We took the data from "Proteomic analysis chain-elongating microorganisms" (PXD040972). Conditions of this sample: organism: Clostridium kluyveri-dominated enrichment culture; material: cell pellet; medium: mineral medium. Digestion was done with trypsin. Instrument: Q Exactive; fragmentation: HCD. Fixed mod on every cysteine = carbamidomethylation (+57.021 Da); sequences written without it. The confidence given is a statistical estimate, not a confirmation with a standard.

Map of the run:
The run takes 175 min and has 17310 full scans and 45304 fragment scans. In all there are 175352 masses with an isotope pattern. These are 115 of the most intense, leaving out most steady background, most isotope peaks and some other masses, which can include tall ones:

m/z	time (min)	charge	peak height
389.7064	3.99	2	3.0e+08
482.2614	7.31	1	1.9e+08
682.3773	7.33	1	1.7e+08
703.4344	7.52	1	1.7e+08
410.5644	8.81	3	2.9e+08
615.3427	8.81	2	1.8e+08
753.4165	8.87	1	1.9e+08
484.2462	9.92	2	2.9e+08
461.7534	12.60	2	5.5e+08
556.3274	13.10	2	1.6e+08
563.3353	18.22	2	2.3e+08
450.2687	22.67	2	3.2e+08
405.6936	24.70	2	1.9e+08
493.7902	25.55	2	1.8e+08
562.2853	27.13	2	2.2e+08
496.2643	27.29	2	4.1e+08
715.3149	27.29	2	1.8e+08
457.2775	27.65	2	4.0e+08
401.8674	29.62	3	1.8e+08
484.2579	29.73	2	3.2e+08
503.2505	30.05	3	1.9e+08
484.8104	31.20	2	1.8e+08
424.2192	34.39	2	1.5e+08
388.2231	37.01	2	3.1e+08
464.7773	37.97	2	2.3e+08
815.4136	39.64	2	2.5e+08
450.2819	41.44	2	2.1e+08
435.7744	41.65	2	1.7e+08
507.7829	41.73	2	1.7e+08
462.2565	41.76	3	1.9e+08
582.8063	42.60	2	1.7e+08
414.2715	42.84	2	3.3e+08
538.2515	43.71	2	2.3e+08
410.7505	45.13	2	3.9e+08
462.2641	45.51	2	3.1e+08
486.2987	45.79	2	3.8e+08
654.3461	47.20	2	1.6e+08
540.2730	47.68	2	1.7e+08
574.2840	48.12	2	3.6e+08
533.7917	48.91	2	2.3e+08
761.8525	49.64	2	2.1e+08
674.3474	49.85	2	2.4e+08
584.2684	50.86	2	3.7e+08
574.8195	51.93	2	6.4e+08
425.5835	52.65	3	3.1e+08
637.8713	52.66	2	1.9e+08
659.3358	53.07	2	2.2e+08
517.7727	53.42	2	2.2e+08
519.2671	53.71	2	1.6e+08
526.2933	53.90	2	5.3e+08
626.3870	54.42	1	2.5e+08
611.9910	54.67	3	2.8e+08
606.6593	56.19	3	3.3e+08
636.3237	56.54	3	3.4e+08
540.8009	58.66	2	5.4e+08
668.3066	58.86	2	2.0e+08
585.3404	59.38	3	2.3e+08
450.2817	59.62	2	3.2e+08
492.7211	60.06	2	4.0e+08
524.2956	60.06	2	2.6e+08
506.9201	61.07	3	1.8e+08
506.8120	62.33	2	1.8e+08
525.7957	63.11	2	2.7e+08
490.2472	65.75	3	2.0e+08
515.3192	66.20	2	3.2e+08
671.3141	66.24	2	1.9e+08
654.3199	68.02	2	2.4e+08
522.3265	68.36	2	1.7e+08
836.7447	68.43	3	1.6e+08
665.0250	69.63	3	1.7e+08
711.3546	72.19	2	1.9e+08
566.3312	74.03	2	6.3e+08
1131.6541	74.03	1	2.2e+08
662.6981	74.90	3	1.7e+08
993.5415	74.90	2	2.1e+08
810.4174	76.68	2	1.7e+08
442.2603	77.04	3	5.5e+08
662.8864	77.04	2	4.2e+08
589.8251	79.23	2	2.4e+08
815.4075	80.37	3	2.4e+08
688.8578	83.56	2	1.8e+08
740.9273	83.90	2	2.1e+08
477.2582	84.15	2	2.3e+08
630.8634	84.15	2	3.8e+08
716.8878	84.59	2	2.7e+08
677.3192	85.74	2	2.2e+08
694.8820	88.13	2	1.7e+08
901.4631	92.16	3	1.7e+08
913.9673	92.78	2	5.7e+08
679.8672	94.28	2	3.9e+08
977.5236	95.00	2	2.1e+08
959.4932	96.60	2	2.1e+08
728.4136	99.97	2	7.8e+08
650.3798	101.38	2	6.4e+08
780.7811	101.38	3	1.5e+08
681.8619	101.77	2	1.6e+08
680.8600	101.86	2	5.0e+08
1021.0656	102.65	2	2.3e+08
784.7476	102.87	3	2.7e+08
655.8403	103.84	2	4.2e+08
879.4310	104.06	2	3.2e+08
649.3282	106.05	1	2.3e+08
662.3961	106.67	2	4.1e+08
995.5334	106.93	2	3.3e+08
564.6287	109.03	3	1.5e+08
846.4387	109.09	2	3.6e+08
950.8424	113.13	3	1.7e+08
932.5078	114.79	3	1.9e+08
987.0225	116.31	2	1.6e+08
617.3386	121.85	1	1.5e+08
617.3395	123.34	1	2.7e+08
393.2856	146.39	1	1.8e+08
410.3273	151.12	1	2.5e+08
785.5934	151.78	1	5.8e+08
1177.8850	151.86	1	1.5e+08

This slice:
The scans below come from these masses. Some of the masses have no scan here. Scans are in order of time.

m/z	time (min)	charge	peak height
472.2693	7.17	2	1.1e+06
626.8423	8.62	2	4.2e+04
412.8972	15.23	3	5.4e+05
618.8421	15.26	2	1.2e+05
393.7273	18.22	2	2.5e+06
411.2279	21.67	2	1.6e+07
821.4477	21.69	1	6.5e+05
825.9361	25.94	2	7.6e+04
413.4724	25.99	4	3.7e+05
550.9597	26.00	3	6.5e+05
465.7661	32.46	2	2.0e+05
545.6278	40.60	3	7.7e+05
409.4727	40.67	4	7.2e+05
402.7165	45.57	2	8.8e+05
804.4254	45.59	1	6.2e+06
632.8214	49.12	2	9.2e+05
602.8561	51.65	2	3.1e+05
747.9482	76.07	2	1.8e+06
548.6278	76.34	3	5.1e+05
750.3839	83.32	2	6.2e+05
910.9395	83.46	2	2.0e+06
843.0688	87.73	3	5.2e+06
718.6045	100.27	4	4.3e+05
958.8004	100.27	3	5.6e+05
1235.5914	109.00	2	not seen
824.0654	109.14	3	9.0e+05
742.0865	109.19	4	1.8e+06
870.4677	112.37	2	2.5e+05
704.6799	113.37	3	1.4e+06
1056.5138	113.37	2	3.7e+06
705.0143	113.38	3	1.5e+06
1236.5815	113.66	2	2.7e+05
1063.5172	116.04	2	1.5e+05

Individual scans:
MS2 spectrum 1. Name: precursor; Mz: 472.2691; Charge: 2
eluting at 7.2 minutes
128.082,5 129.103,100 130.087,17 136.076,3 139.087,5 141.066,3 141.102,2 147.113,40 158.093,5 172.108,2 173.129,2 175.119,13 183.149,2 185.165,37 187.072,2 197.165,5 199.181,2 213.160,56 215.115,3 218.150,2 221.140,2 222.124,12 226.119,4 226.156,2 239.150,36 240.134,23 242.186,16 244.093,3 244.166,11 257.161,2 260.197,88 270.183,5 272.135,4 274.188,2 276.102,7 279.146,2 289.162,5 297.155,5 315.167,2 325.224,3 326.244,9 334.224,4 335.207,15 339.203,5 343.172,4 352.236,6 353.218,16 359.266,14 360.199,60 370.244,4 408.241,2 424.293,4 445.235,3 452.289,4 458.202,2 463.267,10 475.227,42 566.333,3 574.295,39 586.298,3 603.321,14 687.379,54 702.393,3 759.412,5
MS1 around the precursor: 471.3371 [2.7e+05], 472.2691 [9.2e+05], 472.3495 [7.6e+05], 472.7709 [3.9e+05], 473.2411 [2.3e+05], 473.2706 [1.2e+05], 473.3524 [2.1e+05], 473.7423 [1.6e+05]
Candidate peptides:
1. QKLVDAGGR (0.99)
Annotated peaks:
- y4, 360.199
- y7, 687.379
- y5, 475.227
- y6, 574.295
- b2-H2O, 239.150
- b2-NH3, 240.134
- b3-NH3, 353.218
- y1, 175.119
- precursor-H2O²⁺, 463.267
- b3-H2O, 352.236
- y3, 289.162
- y1-NH3, 158.093
- y3-NH3, 272.135
- b4-NH3, 452.289
- y4-NH3, 343.172
- b3, 370.244
- b5-H2O, 566.333
- y2-NH3, 215.115
- int(DAG), 244.093
- y5-NH3, 458.202
- y8²⁺, 408.241
- b2, 257.161
- b4-H2O²⁺, 226.156

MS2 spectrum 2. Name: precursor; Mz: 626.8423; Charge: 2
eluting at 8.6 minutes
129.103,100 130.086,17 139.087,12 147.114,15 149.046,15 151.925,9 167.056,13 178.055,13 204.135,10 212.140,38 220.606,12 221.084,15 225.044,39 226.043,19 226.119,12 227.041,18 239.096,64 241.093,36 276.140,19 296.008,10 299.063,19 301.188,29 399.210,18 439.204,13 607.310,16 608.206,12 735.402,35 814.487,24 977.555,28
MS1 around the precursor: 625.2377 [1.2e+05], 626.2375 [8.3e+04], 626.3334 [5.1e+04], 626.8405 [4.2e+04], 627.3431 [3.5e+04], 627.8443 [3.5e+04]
Candidate peptides:
1. M[Oxidation]KYTIGNKPGK (0.99)
Annotated peaks:
- y1-H2O, 129.103
- b2-CH4SO, 212.140
- y3, 301.188
- y9, 977.555
- y8, 814.487
- b2, 276.140
- y1-NH3, 130.086
- y1, 147.114
- b3, 439.204
- y2, 204.135

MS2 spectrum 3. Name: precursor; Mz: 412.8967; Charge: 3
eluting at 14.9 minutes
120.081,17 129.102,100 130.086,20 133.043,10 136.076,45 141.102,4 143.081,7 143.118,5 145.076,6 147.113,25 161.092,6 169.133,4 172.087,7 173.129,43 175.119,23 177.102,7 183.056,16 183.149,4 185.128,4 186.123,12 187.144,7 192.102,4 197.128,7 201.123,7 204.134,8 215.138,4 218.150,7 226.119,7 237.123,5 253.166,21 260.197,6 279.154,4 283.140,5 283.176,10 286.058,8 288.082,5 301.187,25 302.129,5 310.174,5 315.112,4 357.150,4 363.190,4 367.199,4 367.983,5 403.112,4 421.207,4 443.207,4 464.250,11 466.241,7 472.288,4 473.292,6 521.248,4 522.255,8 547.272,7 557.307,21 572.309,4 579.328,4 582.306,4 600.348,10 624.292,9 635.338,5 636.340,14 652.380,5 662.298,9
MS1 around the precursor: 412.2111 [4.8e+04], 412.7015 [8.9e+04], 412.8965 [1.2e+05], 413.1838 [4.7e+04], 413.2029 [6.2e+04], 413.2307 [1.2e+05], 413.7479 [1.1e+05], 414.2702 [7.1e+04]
Relative to scan 2, this peptide measures about 16.00 Da lighter. The peaks in common include scan 2's y1, y2 and y3.
Candidate peptides:
1. MKYTIGNKPGK (0.90)
Annotated peaks:
- y1-H2O, 129.102
- immonium Y, 136.076
- y3, 301.187
- y1, 147.113
- y1-NH3, 130.086
- y2-H2O, 186.123
- y6, 600.348
- y3-H2O, 283.176
- y2, 204.134

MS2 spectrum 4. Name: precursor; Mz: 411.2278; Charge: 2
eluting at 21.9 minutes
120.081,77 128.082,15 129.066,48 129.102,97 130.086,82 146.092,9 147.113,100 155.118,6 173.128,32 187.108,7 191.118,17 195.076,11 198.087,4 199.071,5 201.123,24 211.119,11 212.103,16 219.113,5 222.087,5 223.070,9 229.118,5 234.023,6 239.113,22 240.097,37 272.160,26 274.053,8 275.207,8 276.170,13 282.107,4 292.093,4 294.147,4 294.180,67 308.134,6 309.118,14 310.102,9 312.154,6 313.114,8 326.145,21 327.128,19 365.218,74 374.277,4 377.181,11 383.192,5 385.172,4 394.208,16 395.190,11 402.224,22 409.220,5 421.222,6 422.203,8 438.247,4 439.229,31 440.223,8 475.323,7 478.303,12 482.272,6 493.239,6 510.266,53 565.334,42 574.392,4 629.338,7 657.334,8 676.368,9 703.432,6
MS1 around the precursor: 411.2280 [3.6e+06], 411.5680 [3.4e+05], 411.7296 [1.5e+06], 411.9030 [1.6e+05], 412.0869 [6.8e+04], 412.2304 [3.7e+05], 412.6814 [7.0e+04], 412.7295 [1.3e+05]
Candidate peptides:
1. QQSIAFK (0.99)
Annotated peaks:
- y1, 147.113
- y1-H2O, 129.102
- y1-NH3, 130.086
- immonium F, 120.081
- y3, 365.218
- y2, 294.180
- b5-H2O, 510.266
- y5, 565.334
- b2-NH3, 240.097
- int(SI-CO), 173.128
- b4-H2O, 439.229
- int(SIA), 272.160
- int(SI), 201.123
- b2-H2O, 239.113
- precursor-H2O²⁺, 402.224
- b3-H2O, 326.145
- b3-NH3, 327.128
- int(AF-CO), 191.118
- y2-H2O, 276.170
- y4, 478.303
- y6-NH3, 676.368
- b6-H2O, 657.334
- int(AF), 219.113

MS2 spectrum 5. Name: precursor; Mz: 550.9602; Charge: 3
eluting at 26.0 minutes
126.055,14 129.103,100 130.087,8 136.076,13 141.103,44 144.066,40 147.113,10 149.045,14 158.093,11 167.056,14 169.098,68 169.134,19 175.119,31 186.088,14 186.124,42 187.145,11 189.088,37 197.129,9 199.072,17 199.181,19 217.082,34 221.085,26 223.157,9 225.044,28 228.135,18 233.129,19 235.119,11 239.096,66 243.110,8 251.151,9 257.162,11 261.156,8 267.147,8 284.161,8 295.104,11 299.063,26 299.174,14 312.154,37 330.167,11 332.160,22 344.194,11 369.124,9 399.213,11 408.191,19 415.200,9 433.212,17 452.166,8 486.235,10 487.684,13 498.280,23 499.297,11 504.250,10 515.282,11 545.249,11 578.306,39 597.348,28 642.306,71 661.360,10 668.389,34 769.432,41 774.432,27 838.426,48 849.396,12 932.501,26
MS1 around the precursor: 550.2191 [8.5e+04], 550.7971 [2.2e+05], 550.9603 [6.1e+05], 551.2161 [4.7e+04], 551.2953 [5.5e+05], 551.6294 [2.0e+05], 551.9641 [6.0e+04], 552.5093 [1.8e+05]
Candidate peptides:
1. DTILNAGKPVPHM[Oxidation]NK (0.99)
Annotated peaks:
- y1-H2O, 129.103
- y5, 642.306
- y7, 838.426
- y5-CH4SO, 578.306
- b3-H2O, 312.154
- a2, 189.088
- b2, 217.082
- y7-CH4SO, 774.432
- y3, 408.191
- b2-H2O, 199.072
- int(LNA), 299.174
- y3-CH4SO, 344.194
- int(AGK), 257.162
- b3, 330.167
- y4, 545.249
- y1, 147.113
- y12²⁺, 661.360
- y1-NH3, 130.087
- int(NAG), 243.110
- y2, 261.156

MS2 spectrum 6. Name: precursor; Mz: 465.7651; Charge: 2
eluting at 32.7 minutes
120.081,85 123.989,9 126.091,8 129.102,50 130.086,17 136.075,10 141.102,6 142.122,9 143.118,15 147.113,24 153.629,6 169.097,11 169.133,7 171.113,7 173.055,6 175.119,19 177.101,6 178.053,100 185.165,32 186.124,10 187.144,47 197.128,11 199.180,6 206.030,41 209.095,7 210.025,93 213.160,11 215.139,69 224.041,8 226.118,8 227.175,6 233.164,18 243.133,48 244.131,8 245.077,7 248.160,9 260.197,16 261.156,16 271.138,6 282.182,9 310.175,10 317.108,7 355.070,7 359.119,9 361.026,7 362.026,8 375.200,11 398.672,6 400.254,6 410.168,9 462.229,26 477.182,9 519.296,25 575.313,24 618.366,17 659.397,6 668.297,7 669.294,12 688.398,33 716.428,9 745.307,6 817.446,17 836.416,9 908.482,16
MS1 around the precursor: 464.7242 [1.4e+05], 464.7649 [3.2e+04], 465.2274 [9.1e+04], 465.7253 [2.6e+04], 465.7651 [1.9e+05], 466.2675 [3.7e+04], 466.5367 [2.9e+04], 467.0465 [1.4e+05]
Candidate peptides:
1. IELLSNNK (0.99)
Annotated peaks:
- a2, 215.139
- y1-H2O, 129.102
- b2, 243.133
- y6, 688.398
- y4, 462.229
- y5, 575.313
- y1, 147.113
- y1-NH3, 130.086
- y7, 817.446
- y2, 261.156
- y3, 375.200
- y2-NH3, 244.131

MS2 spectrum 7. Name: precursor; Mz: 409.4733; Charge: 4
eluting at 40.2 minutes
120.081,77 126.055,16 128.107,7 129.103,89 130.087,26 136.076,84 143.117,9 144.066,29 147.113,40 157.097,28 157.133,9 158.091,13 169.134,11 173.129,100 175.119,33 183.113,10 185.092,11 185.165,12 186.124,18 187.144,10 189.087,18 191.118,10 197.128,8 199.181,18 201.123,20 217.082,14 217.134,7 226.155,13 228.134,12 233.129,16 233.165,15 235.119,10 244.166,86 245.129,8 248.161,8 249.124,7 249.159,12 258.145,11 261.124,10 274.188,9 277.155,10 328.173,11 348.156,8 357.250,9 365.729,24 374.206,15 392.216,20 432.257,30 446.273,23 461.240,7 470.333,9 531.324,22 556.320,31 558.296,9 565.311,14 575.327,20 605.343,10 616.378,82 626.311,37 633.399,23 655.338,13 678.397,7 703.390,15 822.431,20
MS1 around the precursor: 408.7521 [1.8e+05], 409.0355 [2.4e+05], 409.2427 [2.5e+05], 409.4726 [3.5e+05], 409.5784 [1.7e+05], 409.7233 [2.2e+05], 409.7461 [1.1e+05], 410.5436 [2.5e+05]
Compared with scan 5, this peptide measures about 15.99 Da lighter. Recurring here: that scan's b2 and y1. Moved by the same mass: that scan's y5 to 626.311, y7 to 822.431.
Candidate peptides:
1. DTILNAGKPVPHMNK (0.90)
Annotated peaks:
- y1-H2O, 129.103
- y1, 147.113
- y5, 626.311
- y1-NH3, 130.087
- y7, 822.431
- a2, 189.087
- b2, 217.082

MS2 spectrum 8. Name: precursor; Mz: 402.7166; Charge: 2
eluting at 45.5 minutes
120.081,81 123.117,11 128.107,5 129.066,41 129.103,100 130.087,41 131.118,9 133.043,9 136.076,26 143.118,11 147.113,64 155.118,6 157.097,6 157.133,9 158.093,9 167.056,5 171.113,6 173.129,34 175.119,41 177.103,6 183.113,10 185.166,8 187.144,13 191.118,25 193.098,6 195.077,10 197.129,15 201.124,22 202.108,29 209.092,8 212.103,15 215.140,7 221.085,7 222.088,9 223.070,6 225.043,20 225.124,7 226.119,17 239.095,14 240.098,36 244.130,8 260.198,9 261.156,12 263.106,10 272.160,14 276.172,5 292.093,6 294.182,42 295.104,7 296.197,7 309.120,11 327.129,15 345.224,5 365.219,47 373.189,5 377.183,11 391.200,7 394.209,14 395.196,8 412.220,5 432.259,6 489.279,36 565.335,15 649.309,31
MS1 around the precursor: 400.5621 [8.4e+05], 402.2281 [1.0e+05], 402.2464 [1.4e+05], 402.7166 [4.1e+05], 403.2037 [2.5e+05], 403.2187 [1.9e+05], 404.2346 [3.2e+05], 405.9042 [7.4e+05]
Against scan 4, the neutral mass is about 17.02 Da lighter. Recurring here: that scan's y1, y2, y3 and y5.
Candidate peptides:
1. [Gln->pyro-Glu]-QQSIAFK (0.98)
Annotated peaks:
- y1-H2O, 129.103
- immonium F, 120.081
- y1, 147.113
- y3, 365.219
- y2, 294.182
- y1-NH3, 130.087
- b2, 240.098
- a2, 212.103
- b3, 327.129
- y5, 565.335
- int(SIA), 272.160
- b3-H2O, 309.120
- b2-H2O, 222.088
- b2-NH3, 223.070
- y2-H2O, 276.172

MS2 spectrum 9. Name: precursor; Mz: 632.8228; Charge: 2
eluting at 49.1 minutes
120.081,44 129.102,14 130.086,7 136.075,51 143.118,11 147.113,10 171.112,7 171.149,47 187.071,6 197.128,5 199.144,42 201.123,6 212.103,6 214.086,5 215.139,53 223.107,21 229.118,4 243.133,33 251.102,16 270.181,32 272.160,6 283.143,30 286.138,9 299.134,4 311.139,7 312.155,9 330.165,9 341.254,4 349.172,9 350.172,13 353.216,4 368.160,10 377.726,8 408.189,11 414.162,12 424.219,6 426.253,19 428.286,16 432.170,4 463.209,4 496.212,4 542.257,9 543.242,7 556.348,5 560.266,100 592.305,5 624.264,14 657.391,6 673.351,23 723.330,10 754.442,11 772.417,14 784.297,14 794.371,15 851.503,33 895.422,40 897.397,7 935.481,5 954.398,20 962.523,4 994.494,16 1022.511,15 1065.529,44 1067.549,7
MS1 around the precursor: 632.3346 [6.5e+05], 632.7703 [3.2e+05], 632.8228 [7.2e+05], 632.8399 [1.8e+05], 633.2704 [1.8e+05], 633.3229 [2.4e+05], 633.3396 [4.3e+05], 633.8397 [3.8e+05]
Candidate peptides:
1. LESYVIPNSDK (0.99)
Annotated peaks:
- y5, 560.266
- a2, 215.139
- immonium Y, 136.075
- b2, 243.133
- y6, 673.351
- y9, 1022.511
- y1-H2O, 129.102
- y7, 772.417
- int(SYV), 350.172
- int(PNSD), 414.162
- y1, 147.113
- y3, 349.172
- b3, 330.165
- b3-H2O, 312.155
- y5-H2O, 542.257
- y1-NH3, 130.086
- y5-NH3, 543.242
- y8, 935.481
- int(PNS), 299.134
- y4, 463.209
Probable co-eluting peptide: FYGICSECTK/2 at m/z 632.77, with b2 311.139, b3 368.160, y3 408.189, y5 624.264, y6 784.297, y8 954.398

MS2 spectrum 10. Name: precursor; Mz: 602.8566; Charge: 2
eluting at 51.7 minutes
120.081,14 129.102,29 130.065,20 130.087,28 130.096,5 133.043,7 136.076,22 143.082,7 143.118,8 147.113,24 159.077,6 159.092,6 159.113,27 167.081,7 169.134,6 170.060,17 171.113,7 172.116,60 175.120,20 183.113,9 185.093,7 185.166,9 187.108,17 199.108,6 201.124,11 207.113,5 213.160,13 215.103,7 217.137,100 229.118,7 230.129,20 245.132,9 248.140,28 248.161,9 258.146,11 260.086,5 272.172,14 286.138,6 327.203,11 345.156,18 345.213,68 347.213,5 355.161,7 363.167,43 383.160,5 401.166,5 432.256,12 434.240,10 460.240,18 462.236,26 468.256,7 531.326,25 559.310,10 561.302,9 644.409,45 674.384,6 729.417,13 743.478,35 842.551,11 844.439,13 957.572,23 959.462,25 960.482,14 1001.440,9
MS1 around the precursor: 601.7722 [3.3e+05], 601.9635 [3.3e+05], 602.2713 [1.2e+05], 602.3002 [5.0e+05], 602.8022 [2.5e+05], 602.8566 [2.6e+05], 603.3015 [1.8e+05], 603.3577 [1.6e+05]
Candidate peptides: no confident match

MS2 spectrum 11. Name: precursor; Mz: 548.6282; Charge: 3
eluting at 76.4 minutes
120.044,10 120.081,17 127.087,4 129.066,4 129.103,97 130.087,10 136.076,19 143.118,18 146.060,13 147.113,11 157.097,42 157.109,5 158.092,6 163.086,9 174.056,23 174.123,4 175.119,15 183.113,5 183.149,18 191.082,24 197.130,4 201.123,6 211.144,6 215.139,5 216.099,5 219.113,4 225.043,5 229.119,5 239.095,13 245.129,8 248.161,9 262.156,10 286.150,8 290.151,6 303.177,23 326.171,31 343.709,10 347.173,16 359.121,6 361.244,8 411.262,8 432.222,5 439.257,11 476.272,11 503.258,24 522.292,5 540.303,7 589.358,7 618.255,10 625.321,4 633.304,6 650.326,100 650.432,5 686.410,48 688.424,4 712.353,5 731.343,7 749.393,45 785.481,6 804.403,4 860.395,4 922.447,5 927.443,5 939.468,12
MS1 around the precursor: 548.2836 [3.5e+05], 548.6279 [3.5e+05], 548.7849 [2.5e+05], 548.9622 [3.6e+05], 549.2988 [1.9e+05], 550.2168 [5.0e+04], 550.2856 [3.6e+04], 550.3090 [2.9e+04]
Candidate peptides:
1. MKDNELQVPIDLTK (0.99)
Annotated peaks:
- y1-H2O, 129.103
- y6, 686.410
- b13²⁺, 749.393
- int(PID), 326.171
- a3, 347.173
- y4, 476.272
- y1, 147.113
- int(PIDL), 439.257
- y1-NH3, 130.087
- b5, 618.255
- y6²⁺, 343.709
- y2, 248.161
- y3, 361.244
- int(PIDLT), 540.303
- y5, 589.358
- b6, 731.343
- int(DNE), 359.121
- y7, 785.481

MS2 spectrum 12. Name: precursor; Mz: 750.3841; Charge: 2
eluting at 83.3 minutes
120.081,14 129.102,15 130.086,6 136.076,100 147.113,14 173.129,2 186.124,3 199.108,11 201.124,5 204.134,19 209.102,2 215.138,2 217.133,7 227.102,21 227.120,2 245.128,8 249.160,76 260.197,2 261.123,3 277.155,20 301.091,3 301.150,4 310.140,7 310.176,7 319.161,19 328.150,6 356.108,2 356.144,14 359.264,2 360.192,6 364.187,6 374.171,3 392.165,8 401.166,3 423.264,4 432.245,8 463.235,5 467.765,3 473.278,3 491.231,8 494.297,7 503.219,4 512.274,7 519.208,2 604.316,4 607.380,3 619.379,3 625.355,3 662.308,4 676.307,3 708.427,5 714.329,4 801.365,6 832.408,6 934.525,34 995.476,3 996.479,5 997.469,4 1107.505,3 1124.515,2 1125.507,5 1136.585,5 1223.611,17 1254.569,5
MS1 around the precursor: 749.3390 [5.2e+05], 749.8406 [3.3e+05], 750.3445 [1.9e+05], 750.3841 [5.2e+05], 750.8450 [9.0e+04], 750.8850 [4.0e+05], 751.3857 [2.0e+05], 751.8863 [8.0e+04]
Candidate peptides:
1. YLSSDPETLALYK (0.99)
Annotated peaks:
- immonium Y, 136.076
- a2, 249.160
- y8, 934.525
- int(PE), 227.102
- b2, 277.155
- y11, 1223.611
- y1-H2O, 129.102
- y1, 147.113
- int(PE-CO), 199.108
- y2, 310.176
- int(PETLA), 512.274
- y4, 494.297
- int(PET-H2O), 310.140
- int(PET), 328.150
- b3, 364.187
- y1-NH3, 130.086
- y6, 708.427
- int(LS), 201.124
- y10, 1136.585
- y3, 423.264
- y8²⁺, 467.765
- y5, 607.380
- int(PETLAL), 625.355
- int(TL), 215.138
- int(LS-CO), 173.129

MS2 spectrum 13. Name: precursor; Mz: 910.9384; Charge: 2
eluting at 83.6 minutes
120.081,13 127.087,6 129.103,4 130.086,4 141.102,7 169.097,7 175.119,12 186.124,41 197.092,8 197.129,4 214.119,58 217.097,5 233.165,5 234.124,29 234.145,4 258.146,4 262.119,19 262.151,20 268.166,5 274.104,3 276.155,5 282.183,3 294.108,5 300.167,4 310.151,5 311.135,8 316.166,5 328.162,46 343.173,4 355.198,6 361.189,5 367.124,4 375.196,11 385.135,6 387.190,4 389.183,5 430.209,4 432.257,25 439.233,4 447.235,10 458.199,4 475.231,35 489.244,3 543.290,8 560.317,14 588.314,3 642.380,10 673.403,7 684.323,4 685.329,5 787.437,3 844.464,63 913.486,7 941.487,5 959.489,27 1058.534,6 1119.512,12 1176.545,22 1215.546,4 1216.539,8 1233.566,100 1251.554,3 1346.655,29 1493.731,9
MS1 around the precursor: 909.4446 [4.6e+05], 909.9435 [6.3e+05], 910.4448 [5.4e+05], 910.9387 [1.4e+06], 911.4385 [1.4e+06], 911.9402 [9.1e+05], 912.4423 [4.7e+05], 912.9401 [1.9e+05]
Candidate peptides:
1. NVNFIGGCN[Deamidated]GNLQGISR (0.99)
Annotated peaks:
- y12, 1233.566
- y8, 844.464
- b2, 214.119
- b3, 328.162
- a2, 186.124
- b4, 475.231
- int(NF-CO), 234.124
- y13, 1346.655
- y9, 959.489
- y4, 432.257
- y11, 1176.545
- y2, 262.151
- int(NF), 262.119
- y5, 560.317
- immonium F, 120.081
- y10, 1119.512
- y1, 175.119
- a4, 447.235
- y14, 1493.731
- b3-NH3, 311.135
- b2-NH3, 197.092
- y5-NH3, 543.290
- y12-NH3, 1216.539
- y6, 673.403
- b3-H2O, 310.151
- y9-H2O, 941.487
- b7-NH3, 685.329
- int(VNF), 361.189
- a3, 300.167
- b4-NH3, 458.199
- int(GIS), 258.146
- y12-H2O, 1215.546
- b5, 588.314
- y7, 787.437

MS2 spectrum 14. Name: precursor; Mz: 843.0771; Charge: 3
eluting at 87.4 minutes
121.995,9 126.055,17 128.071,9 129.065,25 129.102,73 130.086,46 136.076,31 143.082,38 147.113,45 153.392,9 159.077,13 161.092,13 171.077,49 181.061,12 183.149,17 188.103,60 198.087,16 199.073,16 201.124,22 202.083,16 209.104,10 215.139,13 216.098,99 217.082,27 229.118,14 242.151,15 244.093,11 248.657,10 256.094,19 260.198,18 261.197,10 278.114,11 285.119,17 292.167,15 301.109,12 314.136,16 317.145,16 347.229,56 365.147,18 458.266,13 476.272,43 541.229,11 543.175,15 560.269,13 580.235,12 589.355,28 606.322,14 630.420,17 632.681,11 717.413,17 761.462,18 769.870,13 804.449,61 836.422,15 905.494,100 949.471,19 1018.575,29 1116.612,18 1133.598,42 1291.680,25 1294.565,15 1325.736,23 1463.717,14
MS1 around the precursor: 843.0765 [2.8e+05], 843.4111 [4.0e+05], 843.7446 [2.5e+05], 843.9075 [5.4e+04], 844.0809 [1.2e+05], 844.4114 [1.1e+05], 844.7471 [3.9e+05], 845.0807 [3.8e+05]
Candidate peptides: unassigned

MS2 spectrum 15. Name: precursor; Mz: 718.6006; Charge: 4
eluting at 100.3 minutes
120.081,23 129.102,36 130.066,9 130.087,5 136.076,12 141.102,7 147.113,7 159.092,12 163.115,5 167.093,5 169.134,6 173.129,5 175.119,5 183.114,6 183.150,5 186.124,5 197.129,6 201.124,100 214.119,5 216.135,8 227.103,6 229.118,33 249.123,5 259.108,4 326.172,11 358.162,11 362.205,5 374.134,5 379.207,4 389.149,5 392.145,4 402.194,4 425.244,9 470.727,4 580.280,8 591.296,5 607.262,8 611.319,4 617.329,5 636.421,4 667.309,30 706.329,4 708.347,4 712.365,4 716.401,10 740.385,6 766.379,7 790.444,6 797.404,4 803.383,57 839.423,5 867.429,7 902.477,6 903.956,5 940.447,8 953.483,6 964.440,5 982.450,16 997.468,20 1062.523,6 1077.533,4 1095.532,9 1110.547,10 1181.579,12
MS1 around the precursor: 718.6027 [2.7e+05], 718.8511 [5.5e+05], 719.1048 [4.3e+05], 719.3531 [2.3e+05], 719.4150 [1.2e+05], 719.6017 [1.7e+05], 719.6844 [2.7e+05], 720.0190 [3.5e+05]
Candidate peptides:
1. DLEFDMSKVNVNGGAIALGHPVGCSGAR (0.99)
Annotated peaks:
- a2, 201.124
- y8, 803.383
- b2, 229.118
- immonium F, 120.081
- y10, 997.468
- y12, 1181.579
- b3, 358.162
- y11, 1110.547
- y9, 940.447
- y6, 607.262
- int(SK), 216.135
- int(PV-CO), 169.134
- int(PV), 197.129
- y16²⁺, 740.385
- y20²⁺, 953.483
- int(VN), 214.119
- y1, 175.119
- int(VN-CO), 186.124
- y12²⁺, 591.296
- y19²⁺, 903.956
- int(EFD-H2O), 374.134
- y8²⁺, 402.194
- int(ALGH), 379.207
- y17²⁺, 797.404
- int(EFD), 392.145
- y7, 706.329
- y9²⁺, 470.727

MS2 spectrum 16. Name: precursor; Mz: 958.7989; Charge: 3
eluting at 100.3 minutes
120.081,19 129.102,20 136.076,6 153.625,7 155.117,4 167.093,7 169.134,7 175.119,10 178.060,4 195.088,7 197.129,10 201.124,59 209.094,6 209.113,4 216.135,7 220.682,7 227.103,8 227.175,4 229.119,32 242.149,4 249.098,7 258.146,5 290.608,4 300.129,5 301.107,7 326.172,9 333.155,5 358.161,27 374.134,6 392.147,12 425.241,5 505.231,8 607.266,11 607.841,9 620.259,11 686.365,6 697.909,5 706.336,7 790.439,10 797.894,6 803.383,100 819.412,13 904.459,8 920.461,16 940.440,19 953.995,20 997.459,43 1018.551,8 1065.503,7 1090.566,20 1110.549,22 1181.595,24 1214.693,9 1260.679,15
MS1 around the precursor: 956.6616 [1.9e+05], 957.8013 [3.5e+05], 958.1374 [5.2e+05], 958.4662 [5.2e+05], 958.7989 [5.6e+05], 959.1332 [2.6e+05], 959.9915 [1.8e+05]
Candidate peptides:
1. DLEFDMSKVNVN[Deamidated]GGAIALGHPVGCSGAR picked at isotope +2 (0.90)
Annotated peaks:
- y8, 803.383
- a2, 201.124
- y10, 997.459
- b2, 229.119
- b3, 358.161
- y12, 1181.595
- y11, 1110.549
- y20²⁺, 953.995
- immonium F, 120.081
- y9, 940.440
- int(EFD), 392.147
- y6, 607.266
- b5, 620.259
- int(PV), 197.129
- y1, 175.119
- y19²⁺, 904.459
- b4, 505.231
- int(SK), 216.135
- int(GH), 195.088
- y7, 706.336
- int(PV-CO), 169.134
- int(GH-CO), 167.093
- b9, 1065.503
- int(EFD-H2O), 374.134
- y17²⁺, 797.894
- int(GAI), 242.149

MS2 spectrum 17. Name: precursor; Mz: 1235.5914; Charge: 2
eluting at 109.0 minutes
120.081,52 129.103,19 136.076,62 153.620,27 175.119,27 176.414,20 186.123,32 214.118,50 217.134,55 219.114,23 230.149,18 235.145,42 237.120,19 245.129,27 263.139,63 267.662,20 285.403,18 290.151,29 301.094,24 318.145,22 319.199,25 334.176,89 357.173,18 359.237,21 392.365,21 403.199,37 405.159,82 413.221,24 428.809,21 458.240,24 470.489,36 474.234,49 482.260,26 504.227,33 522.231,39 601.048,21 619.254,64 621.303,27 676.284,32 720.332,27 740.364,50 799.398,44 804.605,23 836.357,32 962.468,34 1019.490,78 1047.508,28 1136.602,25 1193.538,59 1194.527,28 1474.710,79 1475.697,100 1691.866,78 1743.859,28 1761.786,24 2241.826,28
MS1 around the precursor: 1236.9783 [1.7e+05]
Candidate peptides:
1. YVDFASAGLDPAIMGYGPYYATK (0.90)
Annotated peaks:
- y9, 1019.490
- b2, 263.139
- immonium Y, 136.076
- immonium F, 120.081
- y7, 799.398
- a2, 235.145
- y8, 962.468
- b2-H2O, 245.129
- y4, 482.260
- y3, 319.199
- int(PAIM), 413.221
- int(YGP), 318.145
- y1-H2O, 129.103
- y2-H2O, 230.149

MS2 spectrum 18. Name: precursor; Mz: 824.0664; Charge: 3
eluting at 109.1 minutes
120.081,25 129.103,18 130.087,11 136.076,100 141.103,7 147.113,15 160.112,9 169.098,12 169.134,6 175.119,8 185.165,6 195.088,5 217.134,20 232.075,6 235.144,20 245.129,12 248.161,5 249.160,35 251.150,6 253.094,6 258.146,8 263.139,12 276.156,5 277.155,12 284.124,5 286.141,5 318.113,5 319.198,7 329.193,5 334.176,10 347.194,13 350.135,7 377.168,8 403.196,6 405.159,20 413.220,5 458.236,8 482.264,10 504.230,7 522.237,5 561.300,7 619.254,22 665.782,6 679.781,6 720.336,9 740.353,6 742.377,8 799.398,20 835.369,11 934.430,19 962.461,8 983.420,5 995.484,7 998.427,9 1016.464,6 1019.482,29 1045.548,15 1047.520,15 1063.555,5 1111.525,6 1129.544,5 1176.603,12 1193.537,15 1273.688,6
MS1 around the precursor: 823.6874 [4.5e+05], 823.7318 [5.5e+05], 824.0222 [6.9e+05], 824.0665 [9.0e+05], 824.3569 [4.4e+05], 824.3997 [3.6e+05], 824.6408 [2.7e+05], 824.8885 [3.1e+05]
The same neutral mass as scan 17, in a different charge state and at about the same time. The peaks in common include that scan's b2, y3, y4, y7, y8 and y9.
Candidate peptides:
1. YVDFASAGLDPAIMGYGPYYATK (0.90)
Annotated peaks:
- immonium Y, 136.076
- y9, 1019.482
- immonium F, 120.081
- a2, 235.144
- y7, 799.398
- y1-H2O, 129.103
- y1, 147.113
- b2-H2O, 245.129
- b2, 263.139
- y1-NH3, 130.087
- y4, 482.264
- y6, 742.377
- y8, 962.461
- y3, 319.198
- int(PAIM), 413.220
- y2, 248.161
- int(DPA), 284.124
- int(GLD), 286.141

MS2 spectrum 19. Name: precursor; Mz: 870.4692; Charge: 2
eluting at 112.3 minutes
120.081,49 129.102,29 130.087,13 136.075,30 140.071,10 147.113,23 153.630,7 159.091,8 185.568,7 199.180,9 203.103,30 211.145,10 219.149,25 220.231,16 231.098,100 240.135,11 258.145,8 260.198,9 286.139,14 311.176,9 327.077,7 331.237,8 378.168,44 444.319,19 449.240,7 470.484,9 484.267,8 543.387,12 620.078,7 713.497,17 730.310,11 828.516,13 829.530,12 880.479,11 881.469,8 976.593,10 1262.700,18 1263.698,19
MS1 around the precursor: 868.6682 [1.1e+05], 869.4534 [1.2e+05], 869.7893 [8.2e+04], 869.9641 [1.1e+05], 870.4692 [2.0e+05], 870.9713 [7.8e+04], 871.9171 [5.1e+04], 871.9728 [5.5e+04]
Candidate peptides:
1. TEFVGTEFN[Deamidated]GIVLALK picked at isotope +1 (0.90)
Annotated peaks:
- b2, 231.098
- immonium F, 120.081
- b3, 378.168
- a2, 203.103
- y1-H2O, 129.102
- y1, 147.113
- y12 M+1, 1263.698
- y4, 444.319
- y12, 1262.700
- y7, 713.497
- int(N[Deamidated]GI), 286.139
- y1-NH3, 130.087
- y8, 828.516
- y5, 543.387
- int(VGT-H2O), 240.135
- y2, 260.198
- y3, 331.237
- int(VGT), 258.145

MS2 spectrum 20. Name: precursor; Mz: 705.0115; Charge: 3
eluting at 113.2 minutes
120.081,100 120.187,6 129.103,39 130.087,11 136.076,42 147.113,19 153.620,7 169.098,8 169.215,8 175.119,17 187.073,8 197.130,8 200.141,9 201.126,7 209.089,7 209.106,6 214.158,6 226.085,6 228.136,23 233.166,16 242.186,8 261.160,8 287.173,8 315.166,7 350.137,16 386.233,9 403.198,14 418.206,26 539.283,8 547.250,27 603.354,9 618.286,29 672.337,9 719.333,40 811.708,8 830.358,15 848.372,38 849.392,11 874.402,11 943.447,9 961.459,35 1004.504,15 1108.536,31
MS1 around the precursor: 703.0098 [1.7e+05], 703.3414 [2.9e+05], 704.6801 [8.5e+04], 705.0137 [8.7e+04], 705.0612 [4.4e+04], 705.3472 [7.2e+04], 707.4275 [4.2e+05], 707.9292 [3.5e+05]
Candidate peptides:
1. EGYVQISNIFLETAENER picked at isotope +1 (0.98)
Annotated peaks:
- immonium F, 120.081
- immonium Y, 136.076
- y6, 719.333
- y7, 848.372
- y8, 961.459
- y9, 1108.536
- y5, 618.286
- y4, 547.250
- y3, 418.206
- int(VQ), 228.136
- y1, 175.119
- b3, 350.137
- int(IF-CO), 233.166
- y7-H2O, 830.358
- b9, 1004.504
- b8-NH3, 874.402
- int(VQ-CO), 200.141
- y8-H2O, 943.447
- b6-H2O, 672.337
- int(IF), 261.160
- b2, 187.073
- int(ISN), 315.166
- int(IS), 201.126

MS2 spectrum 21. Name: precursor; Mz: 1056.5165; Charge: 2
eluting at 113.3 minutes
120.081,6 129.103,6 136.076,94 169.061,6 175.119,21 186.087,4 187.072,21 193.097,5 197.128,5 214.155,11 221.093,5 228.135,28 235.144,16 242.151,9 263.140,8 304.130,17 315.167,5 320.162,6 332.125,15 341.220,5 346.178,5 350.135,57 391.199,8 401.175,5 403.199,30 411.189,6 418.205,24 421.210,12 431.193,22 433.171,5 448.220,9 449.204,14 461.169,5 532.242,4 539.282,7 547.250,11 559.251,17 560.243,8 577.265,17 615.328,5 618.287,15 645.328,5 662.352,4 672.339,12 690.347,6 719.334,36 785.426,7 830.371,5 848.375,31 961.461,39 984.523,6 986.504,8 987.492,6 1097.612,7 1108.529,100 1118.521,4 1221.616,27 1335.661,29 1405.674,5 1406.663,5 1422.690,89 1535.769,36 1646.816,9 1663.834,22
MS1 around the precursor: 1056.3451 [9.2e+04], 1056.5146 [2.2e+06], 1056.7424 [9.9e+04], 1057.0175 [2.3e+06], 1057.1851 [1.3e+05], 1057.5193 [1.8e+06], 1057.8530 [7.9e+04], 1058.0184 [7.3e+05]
Candidate peptides:
1. EGYVQISNIFLETAENER (0.99)
Annotated peaks:
- y9, 1108.529
- immonium Y, 136.076
- y12, 1422.690
- b3, 350.135
- y8, 961.461
- y6, 719.334
- y13, 1535.769
- y7, 848.375
- y11, 1335.661
- int(VQ), 228.135
- y10, 1221.616
- y3, 418.205
- y14, 1663.834
- b4-H2O, 431.193
- y1, 175.119
- b2, 187.072
- b5-H2O, 559.251
- b5, 577.265
- int(YV-CO), 235.144
- y5, 618.287
- b3-H2O, 332.125
- b4, 449.204
- a4, 421.210
- b6-H2O, 672.339
- y4, 547.250
- int(QI-CO), 214.155
- int(GYVQ), 448.220
- y14-NH3, 1646.816
- int(QI), 242.151
- b9-H2O, 986.504
- int(YV), 263.140
- int(YVQ), 391.199
- b2-H2O, 169.061
- int(GYV), 320.162
- immonium F, 120.081
- b6, 690.347
- int(GY), 221.093
- y7-H2O, 830.371
- int(GY-CO), 193.097
- y12-NH3, 1405.674
- y3-NH3, 401.175
- int(ISN), 315.167
- int(VQI), 341.220
- a6, 662.352

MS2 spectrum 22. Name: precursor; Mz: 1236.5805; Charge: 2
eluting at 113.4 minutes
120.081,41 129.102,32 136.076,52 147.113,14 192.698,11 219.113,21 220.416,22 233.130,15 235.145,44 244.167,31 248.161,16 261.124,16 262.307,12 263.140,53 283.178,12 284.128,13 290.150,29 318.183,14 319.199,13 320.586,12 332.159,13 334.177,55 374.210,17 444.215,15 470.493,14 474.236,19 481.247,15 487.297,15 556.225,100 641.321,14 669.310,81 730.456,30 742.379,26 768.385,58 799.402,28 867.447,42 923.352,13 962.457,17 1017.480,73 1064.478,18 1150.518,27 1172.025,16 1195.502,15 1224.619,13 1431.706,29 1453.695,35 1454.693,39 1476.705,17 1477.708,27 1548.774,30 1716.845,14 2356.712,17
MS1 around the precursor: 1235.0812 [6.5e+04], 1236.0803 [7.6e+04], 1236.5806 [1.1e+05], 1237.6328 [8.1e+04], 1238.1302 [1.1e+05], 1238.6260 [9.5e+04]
Candidate peptides:
1. YVDFASAGLDPAIMGYGPYYATK picked at isotope +2 (0.90)
Annotated peaks:
- b2, 263.140
- immonium Y, 136.076
- a2, 235.145
- immonium F, 120.081
- y1-H2O, 129.102
- y13, 1431.706
- y7, 799.402
- y10, 1150.518
- y6, 742.379
- y8, 962.457
- y2, 248.161
- y16, 1716.845
- y1, 147.113
- y3, 319.199

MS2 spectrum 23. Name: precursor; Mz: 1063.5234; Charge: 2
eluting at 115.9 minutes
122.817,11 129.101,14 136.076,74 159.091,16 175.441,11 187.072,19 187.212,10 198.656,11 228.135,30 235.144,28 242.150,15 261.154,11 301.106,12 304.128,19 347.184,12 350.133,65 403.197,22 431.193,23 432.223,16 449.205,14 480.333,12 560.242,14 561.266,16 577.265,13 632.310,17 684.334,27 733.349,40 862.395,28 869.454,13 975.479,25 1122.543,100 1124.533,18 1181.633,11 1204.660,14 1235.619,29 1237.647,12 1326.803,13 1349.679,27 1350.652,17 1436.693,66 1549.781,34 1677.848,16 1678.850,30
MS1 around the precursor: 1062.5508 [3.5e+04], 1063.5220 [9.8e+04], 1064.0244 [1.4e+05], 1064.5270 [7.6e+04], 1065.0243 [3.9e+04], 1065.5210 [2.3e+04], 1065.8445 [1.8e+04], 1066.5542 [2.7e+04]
Against scan 21, this peptide measures about 14.01 Da heavier. Shared peaks include that scan's b2, b3, b4 and b5. Moved by the same mass: that scan's y3 to 432.223, y4 to 561.266, y5 to 632.310, y6 to 733.349, y7 to 862.395.
Candidate peptides:
1. EGYVQISNIFLETAENE[Methyl]R (0.75)
2. EGYVQISNIFLETAENER[Methyl] (0.10)
3. something else (0.15)
The peaks do not settle the modification site.
Annotated peaks, taking the likeliest candidate:
- y9, 1122.543
- immonium Y, 136.076
- y12, 1436.693
- b3, 350.133
- y6, 733.349
- y13, 1549.781
- y14 M+1, 1678.850
- int(VQ), 228.135
- y10, 1235.619
- y7, 862.395
- y11, 1349.679
- y8, 975.479
- b4-H2O, 431.193
- b2, 187.072
- y5, 632.310
- y4, 561.266
- y14, 1677.848
- y3, 432.223
- int(QI), 242.150
- b4, 449.205
- b5-NH3, 560.242
- b5, 577.265

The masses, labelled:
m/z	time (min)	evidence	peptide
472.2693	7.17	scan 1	QKLVDAGGR
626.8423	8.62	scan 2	M[Oxidation]KYTIGNKPGK
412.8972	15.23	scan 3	MKYTIGNKPGK
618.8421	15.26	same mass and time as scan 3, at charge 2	MKYTIGNKPGK
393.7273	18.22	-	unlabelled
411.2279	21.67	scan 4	QQSIAFK
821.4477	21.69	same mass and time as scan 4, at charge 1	QQSIAFK
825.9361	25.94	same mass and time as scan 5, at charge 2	DTILNAGKPVPHM[Oxidation]NK
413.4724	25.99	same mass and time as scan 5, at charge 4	DTILNAGKPVPHM[Oxidation]NK
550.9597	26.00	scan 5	DTILNAGKPVPHM[Oxidation]NK
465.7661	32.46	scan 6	IELLSNNK
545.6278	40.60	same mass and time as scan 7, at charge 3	DTILNAGKPVPHMNK
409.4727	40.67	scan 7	DTILNAGKPVPHMNK
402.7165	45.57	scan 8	[Gln->pyro-Glu]-QQSIAFK
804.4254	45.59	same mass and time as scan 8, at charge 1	[Gln->pyro-Glu]-QQSIAFK
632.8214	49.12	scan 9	LESYVIPNSDK
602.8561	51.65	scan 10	unlabelled
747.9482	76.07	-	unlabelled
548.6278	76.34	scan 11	MKDNELQVPIDLTK
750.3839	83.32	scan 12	YLSSDPETLALYK
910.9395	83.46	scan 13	NVNFIGGCN[Deamidated]GNLQGISR
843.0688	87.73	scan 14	unlabelled
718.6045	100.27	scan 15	DLEFDMSKVNVNGGAIALGHPVGCSGAR
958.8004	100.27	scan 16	DLEFDMSKVNVN[Deamidated]GGAIALGHPVGCSGAR picked at isotope +2
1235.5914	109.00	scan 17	YVDFASAGLDPAIMGYGPYYATK
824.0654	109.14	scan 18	YVDFASAGLDPAIMGYGPYYATK
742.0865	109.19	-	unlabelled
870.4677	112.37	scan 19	TEFVGTEFN[Deamidated]GIVLALK picked at isotope +1
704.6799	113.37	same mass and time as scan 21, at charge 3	EGYVQISNIFLETAENER
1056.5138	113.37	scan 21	EGYVQISNIFLETAENER
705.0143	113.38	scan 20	EGYVQISNIFLETAENER picked at isotope +1
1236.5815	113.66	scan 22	YVDFASAGLDPAIMGYGPYYATK picked at isotope +2
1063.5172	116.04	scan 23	EGYVQISNIFLETAENE[Methyl]R (site uncertain)